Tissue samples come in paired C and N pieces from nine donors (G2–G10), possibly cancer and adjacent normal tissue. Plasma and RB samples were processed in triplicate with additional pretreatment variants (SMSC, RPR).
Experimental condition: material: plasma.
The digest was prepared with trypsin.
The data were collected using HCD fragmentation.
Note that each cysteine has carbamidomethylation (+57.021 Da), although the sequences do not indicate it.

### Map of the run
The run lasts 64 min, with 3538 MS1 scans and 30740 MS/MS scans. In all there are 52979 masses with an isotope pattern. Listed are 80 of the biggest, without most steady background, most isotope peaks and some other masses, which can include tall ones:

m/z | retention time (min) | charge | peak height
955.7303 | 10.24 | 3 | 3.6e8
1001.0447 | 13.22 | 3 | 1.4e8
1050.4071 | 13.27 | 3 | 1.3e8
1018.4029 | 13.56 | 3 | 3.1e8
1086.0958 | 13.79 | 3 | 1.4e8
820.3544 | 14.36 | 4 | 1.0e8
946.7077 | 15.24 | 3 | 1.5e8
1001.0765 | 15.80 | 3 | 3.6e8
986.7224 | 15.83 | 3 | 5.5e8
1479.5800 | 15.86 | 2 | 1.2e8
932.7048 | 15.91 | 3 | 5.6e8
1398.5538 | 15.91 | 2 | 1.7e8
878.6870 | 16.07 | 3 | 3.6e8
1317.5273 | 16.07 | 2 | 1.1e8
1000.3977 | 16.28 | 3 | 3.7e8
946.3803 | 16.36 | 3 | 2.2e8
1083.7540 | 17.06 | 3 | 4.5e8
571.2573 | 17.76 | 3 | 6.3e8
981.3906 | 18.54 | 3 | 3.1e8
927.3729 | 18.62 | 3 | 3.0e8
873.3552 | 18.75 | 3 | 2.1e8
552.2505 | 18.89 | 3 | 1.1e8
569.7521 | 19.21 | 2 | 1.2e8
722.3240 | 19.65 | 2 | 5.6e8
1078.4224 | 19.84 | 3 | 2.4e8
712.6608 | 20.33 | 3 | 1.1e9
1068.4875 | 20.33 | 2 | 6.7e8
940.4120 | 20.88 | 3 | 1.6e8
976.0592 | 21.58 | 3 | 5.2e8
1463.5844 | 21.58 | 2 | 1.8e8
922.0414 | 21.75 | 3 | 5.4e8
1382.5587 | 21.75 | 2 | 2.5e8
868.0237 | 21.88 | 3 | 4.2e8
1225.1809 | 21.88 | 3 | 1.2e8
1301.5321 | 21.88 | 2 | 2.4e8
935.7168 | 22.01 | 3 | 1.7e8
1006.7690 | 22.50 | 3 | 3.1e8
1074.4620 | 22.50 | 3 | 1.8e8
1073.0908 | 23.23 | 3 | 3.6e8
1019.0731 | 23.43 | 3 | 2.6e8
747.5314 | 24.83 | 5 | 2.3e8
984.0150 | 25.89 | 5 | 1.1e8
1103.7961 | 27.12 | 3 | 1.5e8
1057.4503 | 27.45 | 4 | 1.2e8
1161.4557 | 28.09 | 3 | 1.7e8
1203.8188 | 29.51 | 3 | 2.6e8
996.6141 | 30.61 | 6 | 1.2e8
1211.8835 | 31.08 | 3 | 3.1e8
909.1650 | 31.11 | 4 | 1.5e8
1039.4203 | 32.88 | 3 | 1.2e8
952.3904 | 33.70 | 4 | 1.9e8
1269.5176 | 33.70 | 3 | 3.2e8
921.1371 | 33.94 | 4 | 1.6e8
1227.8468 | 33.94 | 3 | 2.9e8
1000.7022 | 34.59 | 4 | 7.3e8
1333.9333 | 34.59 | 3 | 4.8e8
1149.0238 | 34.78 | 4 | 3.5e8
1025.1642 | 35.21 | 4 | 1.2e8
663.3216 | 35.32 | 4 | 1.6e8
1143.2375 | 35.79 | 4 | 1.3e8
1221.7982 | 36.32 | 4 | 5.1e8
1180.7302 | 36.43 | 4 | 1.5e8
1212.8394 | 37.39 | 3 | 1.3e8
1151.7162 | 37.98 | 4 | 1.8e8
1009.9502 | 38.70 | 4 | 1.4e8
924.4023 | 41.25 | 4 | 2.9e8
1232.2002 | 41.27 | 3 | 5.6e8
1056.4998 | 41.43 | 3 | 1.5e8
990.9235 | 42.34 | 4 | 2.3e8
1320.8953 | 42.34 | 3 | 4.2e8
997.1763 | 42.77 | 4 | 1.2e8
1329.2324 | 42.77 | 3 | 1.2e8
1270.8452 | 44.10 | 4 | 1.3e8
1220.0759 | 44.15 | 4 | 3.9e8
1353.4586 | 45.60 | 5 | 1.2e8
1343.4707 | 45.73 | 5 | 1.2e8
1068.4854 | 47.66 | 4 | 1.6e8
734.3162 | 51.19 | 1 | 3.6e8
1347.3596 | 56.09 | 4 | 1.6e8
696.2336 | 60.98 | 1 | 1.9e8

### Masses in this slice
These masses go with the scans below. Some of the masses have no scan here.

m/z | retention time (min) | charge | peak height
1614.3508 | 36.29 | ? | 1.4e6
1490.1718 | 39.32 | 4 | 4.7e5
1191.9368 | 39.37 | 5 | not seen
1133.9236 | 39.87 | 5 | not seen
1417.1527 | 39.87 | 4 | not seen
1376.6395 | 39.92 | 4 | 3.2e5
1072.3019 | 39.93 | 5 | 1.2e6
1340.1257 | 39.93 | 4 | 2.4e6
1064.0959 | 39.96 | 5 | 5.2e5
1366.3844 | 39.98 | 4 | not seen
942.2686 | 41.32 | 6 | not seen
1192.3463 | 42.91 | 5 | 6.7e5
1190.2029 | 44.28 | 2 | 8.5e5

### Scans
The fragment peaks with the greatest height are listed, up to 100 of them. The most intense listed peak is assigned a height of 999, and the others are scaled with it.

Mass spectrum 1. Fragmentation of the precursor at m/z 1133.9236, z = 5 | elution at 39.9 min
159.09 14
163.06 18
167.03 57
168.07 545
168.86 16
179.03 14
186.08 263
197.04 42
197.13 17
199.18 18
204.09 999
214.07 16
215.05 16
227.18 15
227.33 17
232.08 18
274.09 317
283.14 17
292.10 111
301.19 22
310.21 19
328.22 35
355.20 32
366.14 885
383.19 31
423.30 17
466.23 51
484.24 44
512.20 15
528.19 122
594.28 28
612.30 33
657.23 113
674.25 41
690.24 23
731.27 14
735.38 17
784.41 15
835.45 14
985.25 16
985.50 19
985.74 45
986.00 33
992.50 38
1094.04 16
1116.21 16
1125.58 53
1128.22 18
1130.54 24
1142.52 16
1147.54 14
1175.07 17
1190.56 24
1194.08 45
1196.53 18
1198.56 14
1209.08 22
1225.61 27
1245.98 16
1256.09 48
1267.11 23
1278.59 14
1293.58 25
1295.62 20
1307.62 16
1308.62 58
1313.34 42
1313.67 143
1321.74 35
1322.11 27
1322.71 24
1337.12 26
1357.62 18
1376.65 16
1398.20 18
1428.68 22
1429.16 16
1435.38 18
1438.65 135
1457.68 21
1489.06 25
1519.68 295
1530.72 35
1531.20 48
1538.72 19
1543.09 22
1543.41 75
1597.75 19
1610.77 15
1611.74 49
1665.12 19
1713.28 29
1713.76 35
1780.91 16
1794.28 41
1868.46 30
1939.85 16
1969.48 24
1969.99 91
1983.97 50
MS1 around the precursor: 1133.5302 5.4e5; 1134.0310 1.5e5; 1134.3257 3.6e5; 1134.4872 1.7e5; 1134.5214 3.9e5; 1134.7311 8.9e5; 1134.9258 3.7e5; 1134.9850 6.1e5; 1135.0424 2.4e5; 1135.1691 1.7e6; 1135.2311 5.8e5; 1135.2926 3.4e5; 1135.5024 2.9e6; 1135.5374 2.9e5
Best match: IITILEEEMNVSVCGLYTYGKPVPGHVTVSICR, glycosylated (about 1931 Da of glycan, composition uncertain)
Match probability: 90%
Fragment annotation: 168.07 [ox HexNAc-2H2O]; 186.08 [ox HexNAc-H2O]; 197.13 [int. PV]; 199.18 [a2]; 204.09 [ox HexNAc]; 227.18 [b2]; 310.21 [b3-18]; 328.22 [b3]; 366.14 [ox HexHexNAc]; 423.30 [b4-18]; 512.20 [ox HexHexNAcFuc]; 528.19 [ox Hex2HexNAc]; 735.38 [y6]; 835.45 [y15^2]; 985.25 [Y1^4]; 985.50 [Y1^4 13C]; 985.74 [Y1^4 13C2]; 986.00 [Y1^4 13C3]; 1125.58 [y10]; 1225.61 [y22^2]; 1313.34 [Y1^3]; 1489.06 [Y4^3]; 1543.09 [Y5^3]; 1543.41 [Y5^3 13C]; 1780.91 [b32^2]; 1969.48 [Y1^2]; 1969.99 [Y1^2 13C]

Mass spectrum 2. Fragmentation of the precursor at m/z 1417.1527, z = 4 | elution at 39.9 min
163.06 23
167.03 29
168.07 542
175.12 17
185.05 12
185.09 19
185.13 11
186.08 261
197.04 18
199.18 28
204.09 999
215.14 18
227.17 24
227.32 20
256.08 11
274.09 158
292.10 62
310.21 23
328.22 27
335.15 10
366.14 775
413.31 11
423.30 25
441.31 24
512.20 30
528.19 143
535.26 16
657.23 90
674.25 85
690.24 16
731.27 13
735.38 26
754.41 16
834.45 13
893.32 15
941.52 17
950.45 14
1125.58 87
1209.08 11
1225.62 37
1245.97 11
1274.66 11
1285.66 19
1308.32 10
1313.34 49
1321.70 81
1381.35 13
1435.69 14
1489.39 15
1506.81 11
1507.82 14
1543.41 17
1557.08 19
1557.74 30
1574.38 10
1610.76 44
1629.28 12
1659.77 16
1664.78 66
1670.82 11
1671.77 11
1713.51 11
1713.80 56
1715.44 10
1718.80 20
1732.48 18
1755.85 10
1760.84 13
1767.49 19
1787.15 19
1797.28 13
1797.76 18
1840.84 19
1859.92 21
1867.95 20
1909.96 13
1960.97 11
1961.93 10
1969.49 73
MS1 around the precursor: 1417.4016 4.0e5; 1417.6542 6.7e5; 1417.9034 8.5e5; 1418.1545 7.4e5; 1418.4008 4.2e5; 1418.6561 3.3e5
Best match: IITILEEEMNVSVCGLYTYGKPVPGHVTVSICR with an N-glycan of about 1931 Da, composition not settled
Match probability: 90%
Fragment annotation: 168.07 [ox HexNAc-2H2O]; 175.12 [y1]; 186.08 [ox HexNAc-H2O]; 199.18 [a2]; 204.09 [ox HexNAc]; 215.14 [int. IT]; 227.17 [b2]; 310.21 [b3-18]; 328.22 [b3]; 335.15 [y2]; 366.14 [ox HexHexNAc]; 413.31 [a4]; 423.30 [b4-18]; 441.31 [b4]; 512.20 [ox HexHexNAcFuc]; 528.19 [ox Hex2HexNAc]; 535.26 [y4]; 735.38 [y6]; 834.45 [y7]; 941.52 [b8]; 1125.58 [y10]; 1225.62 [y22^2]; 1285.66 [b11]; 1313.34 [Y1^3]; 1321.70 [y12]; 1506.81 [y14]; 1507.82 [y14 13C]; 1670.82 [b15-18]; 1867.95 [Y0^2]; 1969.49 [Y1^2]

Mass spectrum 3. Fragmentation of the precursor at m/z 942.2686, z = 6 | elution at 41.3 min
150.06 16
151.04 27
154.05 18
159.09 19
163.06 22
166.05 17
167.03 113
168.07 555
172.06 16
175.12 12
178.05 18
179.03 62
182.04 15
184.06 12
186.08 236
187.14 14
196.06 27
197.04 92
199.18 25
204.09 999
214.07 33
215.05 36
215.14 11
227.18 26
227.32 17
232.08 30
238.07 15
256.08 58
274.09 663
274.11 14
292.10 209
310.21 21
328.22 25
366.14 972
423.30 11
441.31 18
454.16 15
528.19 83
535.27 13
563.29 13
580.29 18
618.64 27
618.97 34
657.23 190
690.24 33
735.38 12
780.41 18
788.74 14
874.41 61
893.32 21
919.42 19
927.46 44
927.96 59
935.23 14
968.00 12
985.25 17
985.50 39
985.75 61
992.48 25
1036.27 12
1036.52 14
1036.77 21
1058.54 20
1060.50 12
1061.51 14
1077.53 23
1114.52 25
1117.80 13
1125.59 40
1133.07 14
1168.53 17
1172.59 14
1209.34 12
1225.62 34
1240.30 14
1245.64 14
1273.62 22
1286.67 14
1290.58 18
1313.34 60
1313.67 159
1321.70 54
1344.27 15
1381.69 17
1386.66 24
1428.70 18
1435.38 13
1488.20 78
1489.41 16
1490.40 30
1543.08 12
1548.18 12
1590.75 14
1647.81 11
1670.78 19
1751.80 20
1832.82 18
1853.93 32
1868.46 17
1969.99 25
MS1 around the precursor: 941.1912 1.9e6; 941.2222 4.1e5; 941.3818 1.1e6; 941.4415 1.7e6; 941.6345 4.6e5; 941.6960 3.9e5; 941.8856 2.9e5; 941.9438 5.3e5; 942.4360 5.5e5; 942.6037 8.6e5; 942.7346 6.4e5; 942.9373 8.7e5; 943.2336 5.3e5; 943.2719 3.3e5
Best match: IITILEEEMN(HexNAc4Hex5NeuAc1)VSVCGLYTYGKPVPGHVTVSICR
Match probability: 90%
Fragment annotation: 168.07 [ox HexNAc-2H2O]; 175.12 [y1]; 186.08 [ox HexNAc-H2O]; 187.14 [int. IT-28]; 199.18 [a2]; 204.09 [ox HexNAc]; 215.14 [int. IT]; 227.18 [b2]; 274.09 [ox NeuAc-H2O]; 292.10 [ox NeuAc]; 310.21 [b3-18]; 328.22 [b3]; 366.14 [ox HexHexNAc]; 423.30 [b4-18]; 441.31 [b4]; 528.19 [ox Hex2HexNAc]; 535.27 [y4]; 563.29 [y10^2]; 657.23 [ox HexHexNAcNeuAc]; 735.38 [y6]; 985.25 [Y1^4]; 985.50 [Y1^4 13C]; 985.75 [Y1^4 13C2]; 1125.59 [y10]; 1225.62 [y22^2]; 1245.64 [Y0^3]; 1321.70 [y12]; 1543.08 [Y5^3]; 1647.81 [y29^2]

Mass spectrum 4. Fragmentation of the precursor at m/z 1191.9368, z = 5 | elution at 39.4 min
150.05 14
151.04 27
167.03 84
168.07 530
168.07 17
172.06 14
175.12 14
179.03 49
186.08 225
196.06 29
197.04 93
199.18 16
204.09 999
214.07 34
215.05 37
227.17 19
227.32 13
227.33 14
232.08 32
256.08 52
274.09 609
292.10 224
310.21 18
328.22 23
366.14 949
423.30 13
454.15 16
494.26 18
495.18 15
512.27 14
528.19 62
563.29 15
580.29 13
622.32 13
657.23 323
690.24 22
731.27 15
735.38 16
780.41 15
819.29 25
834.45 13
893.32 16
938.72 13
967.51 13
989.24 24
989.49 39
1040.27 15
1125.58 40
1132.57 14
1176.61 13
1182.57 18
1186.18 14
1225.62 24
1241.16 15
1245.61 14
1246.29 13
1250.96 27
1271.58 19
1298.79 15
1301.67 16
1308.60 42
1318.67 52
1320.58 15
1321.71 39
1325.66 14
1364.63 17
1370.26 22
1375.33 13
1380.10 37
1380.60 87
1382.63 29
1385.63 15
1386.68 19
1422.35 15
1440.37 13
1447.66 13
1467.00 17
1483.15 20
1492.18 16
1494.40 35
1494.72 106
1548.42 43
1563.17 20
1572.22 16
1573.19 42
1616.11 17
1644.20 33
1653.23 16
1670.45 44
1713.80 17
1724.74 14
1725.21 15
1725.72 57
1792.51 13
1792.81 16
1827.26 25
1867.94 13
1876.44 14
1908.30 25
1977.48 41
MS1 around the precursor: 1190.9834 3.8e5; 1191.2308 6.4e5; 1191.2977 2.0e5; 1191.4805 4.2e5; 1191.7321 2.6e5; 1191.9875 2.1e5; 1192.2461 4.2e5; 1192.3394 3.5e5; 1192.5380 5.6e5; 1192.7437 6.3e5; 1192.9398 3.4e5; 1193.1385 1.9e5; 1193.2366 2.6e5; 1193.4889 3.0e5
Best match: IITILEEEM(ox)N(HexNAc4Hex5NeuAc2)VSVCGLYTYGKPVPGHVTVSICR
Match probability: 90%
Fragment annotation: 168.07 [ox HexNAc-2H2O]; 175.12 [y1]; 186.08 [ox HexNAc-H2O]; 199.18 [a2]; 204.09 [ox HexNAc]; 227.17 [b2]; 274.09 [ox NeuAc-H2O]; 292.10 [ox NeuAc]; 310.21 [b3-18]; 328.22 [b3]; 366.14 [ox HexHexNAc]; 423.30 [b4-18]; 528.19 [ox Hex2HexNAc]; 563.29 [y10^2]; 657.23 [ox HexHexNAcNeuAc]; 735.38 [y6]; 834.45 [y7]; 967.51 [y17^2]; 989.24 [Y1^4]; 989.49 [Y1^4 13C]; 1125.58 [y10]; 1132.57 [y20^2]; 1225.62 [y22^2]; 1250.96 [Y0^3]; 1301.67 [b11]; 1318.67 [Y1^3]; 1321.71 [y12]; 1440.37 [Y3^3]; 1494.40 [Y4^3]; 1494.72 [Y4^3 13C]; 1548.42 [Y5^3]; 1977.48 [Y1^2]

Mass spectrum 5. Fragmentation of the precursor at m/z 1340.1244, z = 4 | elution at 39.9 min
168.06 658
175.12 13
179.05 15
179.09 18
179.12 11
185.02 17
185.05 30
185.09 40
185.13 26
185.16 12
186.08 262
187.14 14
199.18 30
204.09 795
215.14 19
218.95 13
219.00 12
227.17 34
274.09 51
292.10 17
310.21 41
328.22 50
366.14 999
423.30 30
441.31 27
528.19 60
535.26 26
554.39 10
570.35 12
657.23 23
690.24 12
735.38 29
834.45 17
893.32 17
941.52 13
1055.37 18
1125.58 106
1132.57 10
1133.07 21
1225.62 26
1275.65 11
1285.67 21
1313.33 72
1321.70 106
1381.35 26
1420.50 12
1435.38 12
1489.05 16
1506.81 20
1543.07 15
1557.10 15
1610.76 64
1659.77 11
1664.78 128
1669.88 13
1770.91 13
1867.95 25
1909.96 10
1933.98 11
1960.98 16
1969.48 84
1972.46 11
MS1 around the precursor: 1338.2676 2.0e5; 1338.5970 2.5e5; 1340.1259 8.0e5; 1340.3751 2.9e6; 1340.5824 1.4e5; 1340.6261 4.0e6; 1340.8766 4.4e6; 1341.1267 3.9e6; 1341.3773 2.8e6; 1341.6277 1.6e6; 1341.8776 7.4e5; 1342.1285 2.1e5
Best match: IITILEEEMNVSVCGLYTYGKPVPGHVTVSICR, glycosylated (about 1623 Da of glycan, composition uncertain)
Match probability: 90%
Fragment annotation: 168.06 [ox HexNAc-2H2O]; 175.12 [y1]; 186.08 [ox HexNAc-H2O]; 187.14 [int. IT-28]; 199.18 [a2]; 204.09 [ox HexNAc]; 215.14 [int. IT]; 227.17 [b2]; 310.21 [b3-18]; 328.22 [b3]; 366.14 [ox HexHexNAc]; 423.30 [b4-18]; 441.31 [b4]; 528.19 [ox Hex2HexNAc]; 535.26 [y4]; 554.39 [b5]; 735.38 [y6]; 834.45 [y7]; 941.52 [b8]; 1125.58 [y10]; 1132.57 [y20^2]; 1133.07 [y20^2 13C]; 1225.62 [y22^2]; 1285.67 [b11]; 1313.33 [Y1^3]; 1321.70 [y12]; 1489.05 [Y4^3]; 1506.81 [y14]; 1543.07 [Y5^3]; 1669.88 [y15]; 1770.91 [y16]; 1867.95 [Y0^2]; 1933.98 [y17]; 1969.48 [Y1^2]

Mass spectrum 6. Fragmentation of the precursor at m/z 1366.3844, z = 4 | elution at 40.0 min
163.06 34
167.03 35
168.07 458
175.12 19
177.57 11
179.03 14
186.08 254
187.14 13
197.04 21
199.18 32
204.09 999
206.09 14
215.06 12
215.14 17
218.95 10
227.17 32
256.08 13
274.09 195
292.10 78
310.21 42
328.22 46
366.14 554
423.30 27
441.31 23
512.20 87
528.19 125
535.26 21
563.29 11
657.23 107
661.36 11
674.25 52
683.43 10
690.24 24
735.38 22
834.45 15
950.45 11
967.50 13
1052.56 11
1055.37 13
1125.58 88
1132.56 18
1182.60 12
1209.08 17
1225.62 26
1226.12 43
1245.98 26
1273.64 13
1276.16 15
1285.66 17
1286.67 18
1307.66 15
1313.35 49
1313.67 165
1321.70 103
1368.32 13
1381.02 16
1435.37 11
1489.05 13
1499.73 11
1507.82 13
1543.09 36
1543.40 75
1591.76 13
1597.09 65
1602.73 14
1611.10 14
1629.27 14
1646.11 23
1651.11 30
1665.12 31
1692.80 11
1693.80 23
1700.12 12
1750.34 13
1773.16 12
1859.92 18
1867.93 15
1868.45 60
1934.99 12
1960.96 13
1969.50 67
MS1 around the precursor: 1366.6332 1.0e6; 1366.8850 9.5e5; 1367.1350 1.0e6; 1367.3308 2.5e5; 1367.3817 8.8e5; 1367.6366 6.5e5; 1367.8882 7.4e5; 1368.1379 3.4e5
Best match: IITILEEEMNVSVCGLYTYGKPVPGHVTVSICR carrying about 1728 Da of N-glycan of unsettled composition
Match probability: 90%
Fragment annotation: 168.07 [ox HexNAc-2H2O]; 175.12 [y1]; 186.08 [ox HexNAc-H2O]; 187.14 [int. IT-28]; 199.18 [a2]; 204.09 [ox HexNAc]; 215.14 [int. IT]; 227.17 [b2]; 310.21 [b3-18]; 328.22 [b3]; 366.14 [ox HexHexNAc]; 423.30 [b4-18]; 441.31 [b4]; 512.20 [ox HexHexNAcFuc]; 528.19 [ox Hex2HexNAc]; 535.26 [y4]; 563.29 [y10^2]; 661.36 [y12^2]; 683.43 [b6]; 735.38 [y6]; 834.45 [y7]; 967.50 [y17^2]; 1052.56 [y19^2]; 1125.58 [y10]; 1132.56 [y20^2]; 1225.62 [y22^2]; 1226.12 [y22^2 13C]; 1285.66 [b11]; 1286.67 [b11 13C]; 1321.70 [y12]; 1381.02 [Y2^3]; 1489.05 [Y4^3]; 1543.09 [Y5^3]; 1867.93 [Y0^2]; 1969.50 [Y1^2]

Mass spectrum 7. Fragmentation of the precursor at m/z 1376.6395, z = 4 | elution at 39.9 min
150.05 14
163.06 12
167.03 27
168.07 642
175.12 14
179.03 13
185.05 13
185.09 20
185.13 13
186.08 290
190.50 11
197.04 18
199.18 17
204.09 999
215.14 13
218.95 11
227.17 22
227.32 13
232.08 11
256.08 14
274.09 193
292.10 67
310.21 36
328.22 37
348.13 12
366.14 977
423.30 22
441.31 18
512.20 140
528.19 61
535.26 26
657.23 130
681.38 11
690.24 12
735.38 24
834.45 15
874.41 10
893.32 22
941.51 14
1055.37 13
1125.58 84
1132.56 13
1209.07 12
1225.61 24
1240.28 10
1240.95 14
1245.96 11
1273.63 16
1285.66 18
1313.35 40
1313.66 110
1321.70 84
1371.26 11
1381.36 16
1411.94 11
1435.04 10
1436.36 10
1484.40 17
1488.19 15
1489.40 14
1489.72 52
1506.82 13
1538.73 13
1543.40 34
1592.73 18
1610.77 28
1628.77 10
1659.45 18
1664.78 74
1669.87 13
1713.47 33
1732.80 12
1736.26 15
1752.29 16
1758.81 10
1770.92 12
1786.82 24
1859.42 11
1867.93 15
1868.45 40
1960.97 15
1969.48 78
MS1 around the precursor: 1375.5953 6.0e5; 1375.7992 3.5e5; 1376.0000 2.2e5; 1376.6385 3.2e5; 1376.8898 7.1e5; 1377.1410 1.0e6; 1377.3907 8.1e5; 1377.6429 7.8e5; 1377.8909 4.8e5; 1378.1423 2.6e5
Best match: IITILEEEMNVSVCGLYTYGKPVPGHVTVSICR plus an N-glycan near 1769 Da; its composition is open
Match probability: 90%
Fragment annotation: 168.07 [ox HexNAc-2H2O]; 175.12 [y1]; 186.08 [ox HexNAc-H2O]; 199.18 [a2]; 204.09 [ox HexNAc]; 215.14 [int. IT]; 227.17 [b2]; 310.21 [b3-18]; 328.22 [b3]; 366.14 [ox HexHexNAc]; 423.30 [b4-18]; 441.31 [b4]; 512.20 [ox HexHexNAcFuc]; 528.19 [ox Hex2HexNAc]; 535.26 [y4]; 735.38 [y6]; 834.45 [y7]; 941.51 [b8]; 1125.58 [y10]; 1132.56 [y20^2]; 1225.61 [y22^2]; 1285.66 [b11]; 1321.70 [y12]; 1435.04 [Y3^3]; 1506.82 [y14]; 1669.87 [y15]; 1770.92 [y16]; 1867.93 [Y0^2]; 1868.45 [Y0^2 13C]; 1969.48 [Y1^2]

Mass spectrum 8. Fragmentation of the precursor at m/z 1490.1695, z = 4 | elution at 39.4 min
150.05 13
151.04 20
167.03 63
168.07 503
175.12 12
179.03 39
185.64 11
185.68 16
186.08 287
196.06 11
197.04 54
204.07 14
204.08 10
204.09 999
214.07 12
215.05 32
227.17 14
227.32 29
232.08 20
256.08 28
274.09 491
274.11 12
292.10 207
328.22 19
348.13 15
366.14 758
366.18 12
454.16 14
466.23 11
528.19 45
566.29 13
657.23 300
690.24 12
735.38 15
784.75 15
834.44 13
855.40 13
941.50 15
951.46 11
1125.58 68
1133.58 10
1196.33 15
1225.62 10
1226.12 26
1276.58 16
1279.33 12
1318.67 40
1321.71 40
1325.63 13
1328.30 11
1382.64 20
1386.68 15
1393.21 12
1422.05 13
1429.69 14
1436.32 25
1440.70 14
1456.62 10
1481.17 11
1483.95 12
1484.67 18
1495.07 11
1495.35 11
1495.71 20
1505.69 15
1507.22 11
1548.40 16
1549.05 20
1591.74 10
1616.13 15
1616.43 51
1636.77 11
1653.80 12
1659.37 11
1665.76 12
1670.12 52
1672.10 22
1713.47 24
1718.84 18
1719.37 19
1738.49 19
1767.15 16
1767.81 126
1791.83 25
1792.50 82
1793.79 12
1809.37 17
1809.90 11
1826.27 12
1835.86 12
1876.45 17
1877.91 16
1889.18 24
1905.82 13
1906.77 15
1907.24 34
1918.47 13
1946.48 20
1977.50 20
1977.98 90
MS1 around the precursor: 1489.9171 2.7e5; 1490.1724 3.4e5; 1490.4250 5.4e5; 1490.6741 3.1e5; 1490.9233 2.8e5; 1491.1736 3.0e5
Best match: not identified

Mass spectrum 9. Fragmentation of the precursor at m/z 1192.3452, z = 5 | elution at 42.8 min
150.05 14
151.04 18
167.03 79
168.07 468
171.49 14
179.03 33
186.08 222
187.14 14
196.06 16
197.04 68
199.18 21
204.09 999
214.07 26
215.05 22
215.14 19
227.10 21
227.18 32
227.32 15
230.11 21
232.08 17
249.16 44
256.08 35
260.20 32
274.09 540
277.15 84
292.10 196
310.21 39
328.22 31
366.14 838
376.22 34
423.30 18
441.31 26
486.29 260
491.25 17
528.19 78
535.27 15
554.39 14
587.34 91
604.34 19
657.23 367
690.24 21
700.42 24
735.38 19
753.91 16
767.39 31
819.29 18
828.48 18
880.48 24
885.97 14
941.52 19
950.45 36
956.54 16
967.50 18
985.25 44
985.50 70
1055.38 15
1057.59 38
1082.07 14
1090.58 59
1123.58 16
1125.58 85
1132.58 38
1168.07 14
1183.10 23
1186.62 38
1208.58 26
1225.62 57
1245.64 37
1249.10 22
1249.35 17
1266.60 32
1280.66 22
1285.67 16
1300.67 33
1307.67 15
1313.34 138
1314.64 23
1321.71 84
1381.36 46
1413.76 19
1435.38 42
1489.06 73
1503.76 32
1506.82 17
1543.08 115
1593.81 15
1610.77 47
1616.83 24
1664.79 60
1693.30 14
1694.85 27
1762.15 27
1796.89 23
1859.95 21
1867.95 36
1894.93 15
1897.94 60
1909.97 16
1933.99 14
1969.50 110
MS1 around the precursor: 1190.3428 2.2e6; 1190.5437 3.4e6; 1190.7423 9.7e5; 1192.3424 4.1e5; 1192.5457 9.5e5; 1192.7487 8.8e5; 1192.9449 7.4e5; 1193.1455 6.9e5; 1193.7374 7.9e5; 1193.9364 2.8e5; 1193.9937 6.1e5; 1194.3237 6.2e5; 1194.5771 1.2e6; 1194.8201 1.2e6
Best match: IITILEEEMNVSVCGLYTYGKPVPGHVTVSICR carrying about 2223 Da of N-glycan of unsettled composition
Match probability: 90%
Fragment annotation: 168.07 [ox HexNAc-2H2O]; 186.08 [ox HexNAc-H2O]; 187.14 [int. IT-28]; 199.18 [a2]; 204.09 [ox HexNAc]; 215.14 [int. IT]; 227.18 [b2]; 249.16 [int. LY-28]; 277.15 [int. LY]; 310.21 [b3-18]; 328.22 [b3]; 366.14 [ox HexHexNAc]; 423.30 [b4-18]; 441.31 [b4]; 528.19 [ox Hex2HexNAc]; 535.27 [y4]; 554.39 [b5]; 735.38 [y6]; 753.91 [y14^2]; 885.97 [y16^2]; 941.52 [b8]; 967.50 [y17^2]; 985.25 [Y1^4]; 985.50 [Y1^4 13C]; 1125.58 [y10]; 1132.58 [y20^2]; 1225.62 [y22^2]; 1245.64 [Y0^3]; 1285.67 [b11]; 1313.34 [Y1^3]; 1321.71 [y12]; 1489.06 [Y4^3]; 1506.82 [y14]; 1543.08 [Y5^3]; 1867.95 [Y0^2]; 1933.99 [y17]; 1969.50 [Y1^2]

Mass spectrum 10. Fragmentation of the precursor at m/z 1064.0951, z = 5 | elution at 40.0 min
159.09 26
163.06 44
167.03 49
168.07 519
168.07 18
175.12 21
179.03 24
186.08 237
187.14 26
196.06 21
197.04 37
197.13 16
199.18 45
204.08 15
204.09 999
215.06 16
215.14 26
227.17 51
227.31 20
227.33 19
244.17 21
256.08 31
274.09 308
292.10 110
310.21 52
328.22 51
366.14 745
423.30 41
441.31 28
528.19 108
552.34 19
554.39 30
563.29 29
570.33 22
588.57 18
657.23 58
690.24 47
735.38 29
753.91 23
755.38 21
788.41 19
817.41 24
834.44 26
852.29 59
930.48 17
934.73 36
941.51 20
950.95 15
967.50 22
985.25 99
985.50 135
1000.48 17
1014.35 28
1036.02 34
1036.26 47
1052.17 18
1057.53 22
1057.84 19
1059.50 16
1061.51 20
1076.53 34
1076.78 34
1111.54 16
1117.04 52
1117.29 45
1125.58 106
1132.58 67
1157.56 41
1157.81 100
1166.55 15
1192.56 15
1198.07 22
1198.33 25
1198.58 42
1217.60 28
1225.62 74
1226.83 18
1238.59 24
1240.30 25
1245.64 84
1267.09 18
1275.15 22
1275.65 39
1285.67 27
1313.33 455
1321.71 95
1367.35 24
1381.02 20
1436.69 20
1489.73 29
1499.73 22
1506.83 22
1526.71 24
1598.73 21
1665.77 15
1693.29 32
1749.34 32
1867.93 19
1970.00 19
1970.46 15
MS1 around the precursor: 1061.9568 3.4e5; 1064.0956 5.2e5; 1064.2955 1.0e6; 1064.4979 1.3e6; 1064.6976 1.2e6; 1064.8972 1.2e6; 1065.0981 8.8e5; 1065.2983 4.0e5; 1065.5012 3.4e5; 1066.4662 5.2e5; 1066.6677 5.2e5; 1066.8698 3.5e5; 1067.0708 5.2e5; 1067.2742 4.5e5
Best match: IITILEEEMNVSVCGLYTYGKPVPGHVTVSICR, glycosylated (about 1582 Da of glycan, composition uncertain)
Match probability: 90%
Fragment annotation: 168.07 [ox HexNAc-2H2O]; 175.12 [y1]; 186.08 [ox HexNAc-H2O]; 187.14 [int. IT-28]; 197.13 [int. PV]; 199.18 [a2]; 204.09 [ox HexNAc]; 215.14 [int. IT]; 227.17 [b2]; 310.21 [b3-18]; 328.22 [b3]; 366.14 [ox HexHexNAc]; 423.30 [b4-18]; 441.31 [b4]; 528.19 [ox Hex2HexNAc]; 554.39 [b5]; 563.29 [y10^2]; 735.38 [y6]; 753.91 [y14^2]; 755.38 [y20^3]; 788.41 [y21^3]; 817.41 [y22^3]; 834.44 [y7]; 941.51 [b8]; 967.50 [y17^2]; 985.25 [Y1^4]; 985.50 [Y1^4 13C]; 1036.02 [Y2^4]; 1076.53 [Y3^4]; 1076.78 [Y3^4 13C]; 1117.04 [Y4^4]; 1117.29 [Y4^4 13C]; 1125.58 [y10]; 1132.58 [y20^2]; 1157.56 [Y5^4]; 1157.81 [Y5^4 13C]; 1198.58 [b21-18^2]; 1225.62 [y22^2]; 1245.64 [Y0^3]; 1275.15 [y23^2]; 1275.65 [y23^2 13C]; 1285.67 [b11]; 1313.33 [Y1^3]; 1321.71 [y12]; 1381.02 [Y2^3]; 1506.83 [y14]; 1526.71 [y27^2]; 1867.93 [Y0^2]

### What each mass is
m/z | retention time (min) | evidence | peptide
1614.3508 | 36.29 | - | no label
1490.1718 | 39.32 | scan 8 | no label
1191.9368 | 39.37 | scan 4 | IITILEEEM(ox)N(HexNAc4Hex5NeuAc2)VSVCGLYTYGKPVPGHVTVSICR
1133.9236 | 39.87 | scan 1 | IITILEEEMNVSVCGLYTYGKPVPGHVTVSICR plus an N-glycan near 1931 Da; its composition is open
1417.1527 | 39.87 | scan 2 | IITILEEEMNVSVCGLYTYGKPVPGHVTVSICR plus an N-glycan near 1931 Da; its composition is open
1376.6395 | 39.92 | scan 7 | IITILEEEMNVSVCGLYTYGKPVPGHVTVSICR carrying about 1769 Da of N-glycan of unsettled composition
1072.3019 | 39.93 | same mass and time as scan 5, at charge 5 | IITILEEEMNVSVCGLYTYGKPVPGHVTVSICR with an N-glycan of about 1623 Da, composition not settled
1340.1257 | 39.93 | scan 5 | IITILEEEMNVSVCGLYTYGKPVPGHVTVSICR plus an N-glycan near 1623 Da; its composition is open
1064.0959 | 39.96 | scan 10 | IITILEEEMNVSVCGLYTYGKPVPGHVTVSICR, glycosylated (about 1582 Da of glycan, composition uncertain)
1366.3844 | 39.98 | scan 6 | IITILEEEMNVSVCGLYTYGKPVPGHVTVSICR, glycosylated (about 1728 Da of glycan, composition uncertain)
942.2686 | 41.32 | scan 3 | IITILEEEMN(HexNAc4Hex5NeuAc1)VSVCGLYTYGKPVPGHVTVSICR
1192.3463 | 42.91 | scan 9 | IITILEEEMNVSVCGLYTYGKPVPGHVTVSICR with an N-glycan of about 2223 Da, composition not settled
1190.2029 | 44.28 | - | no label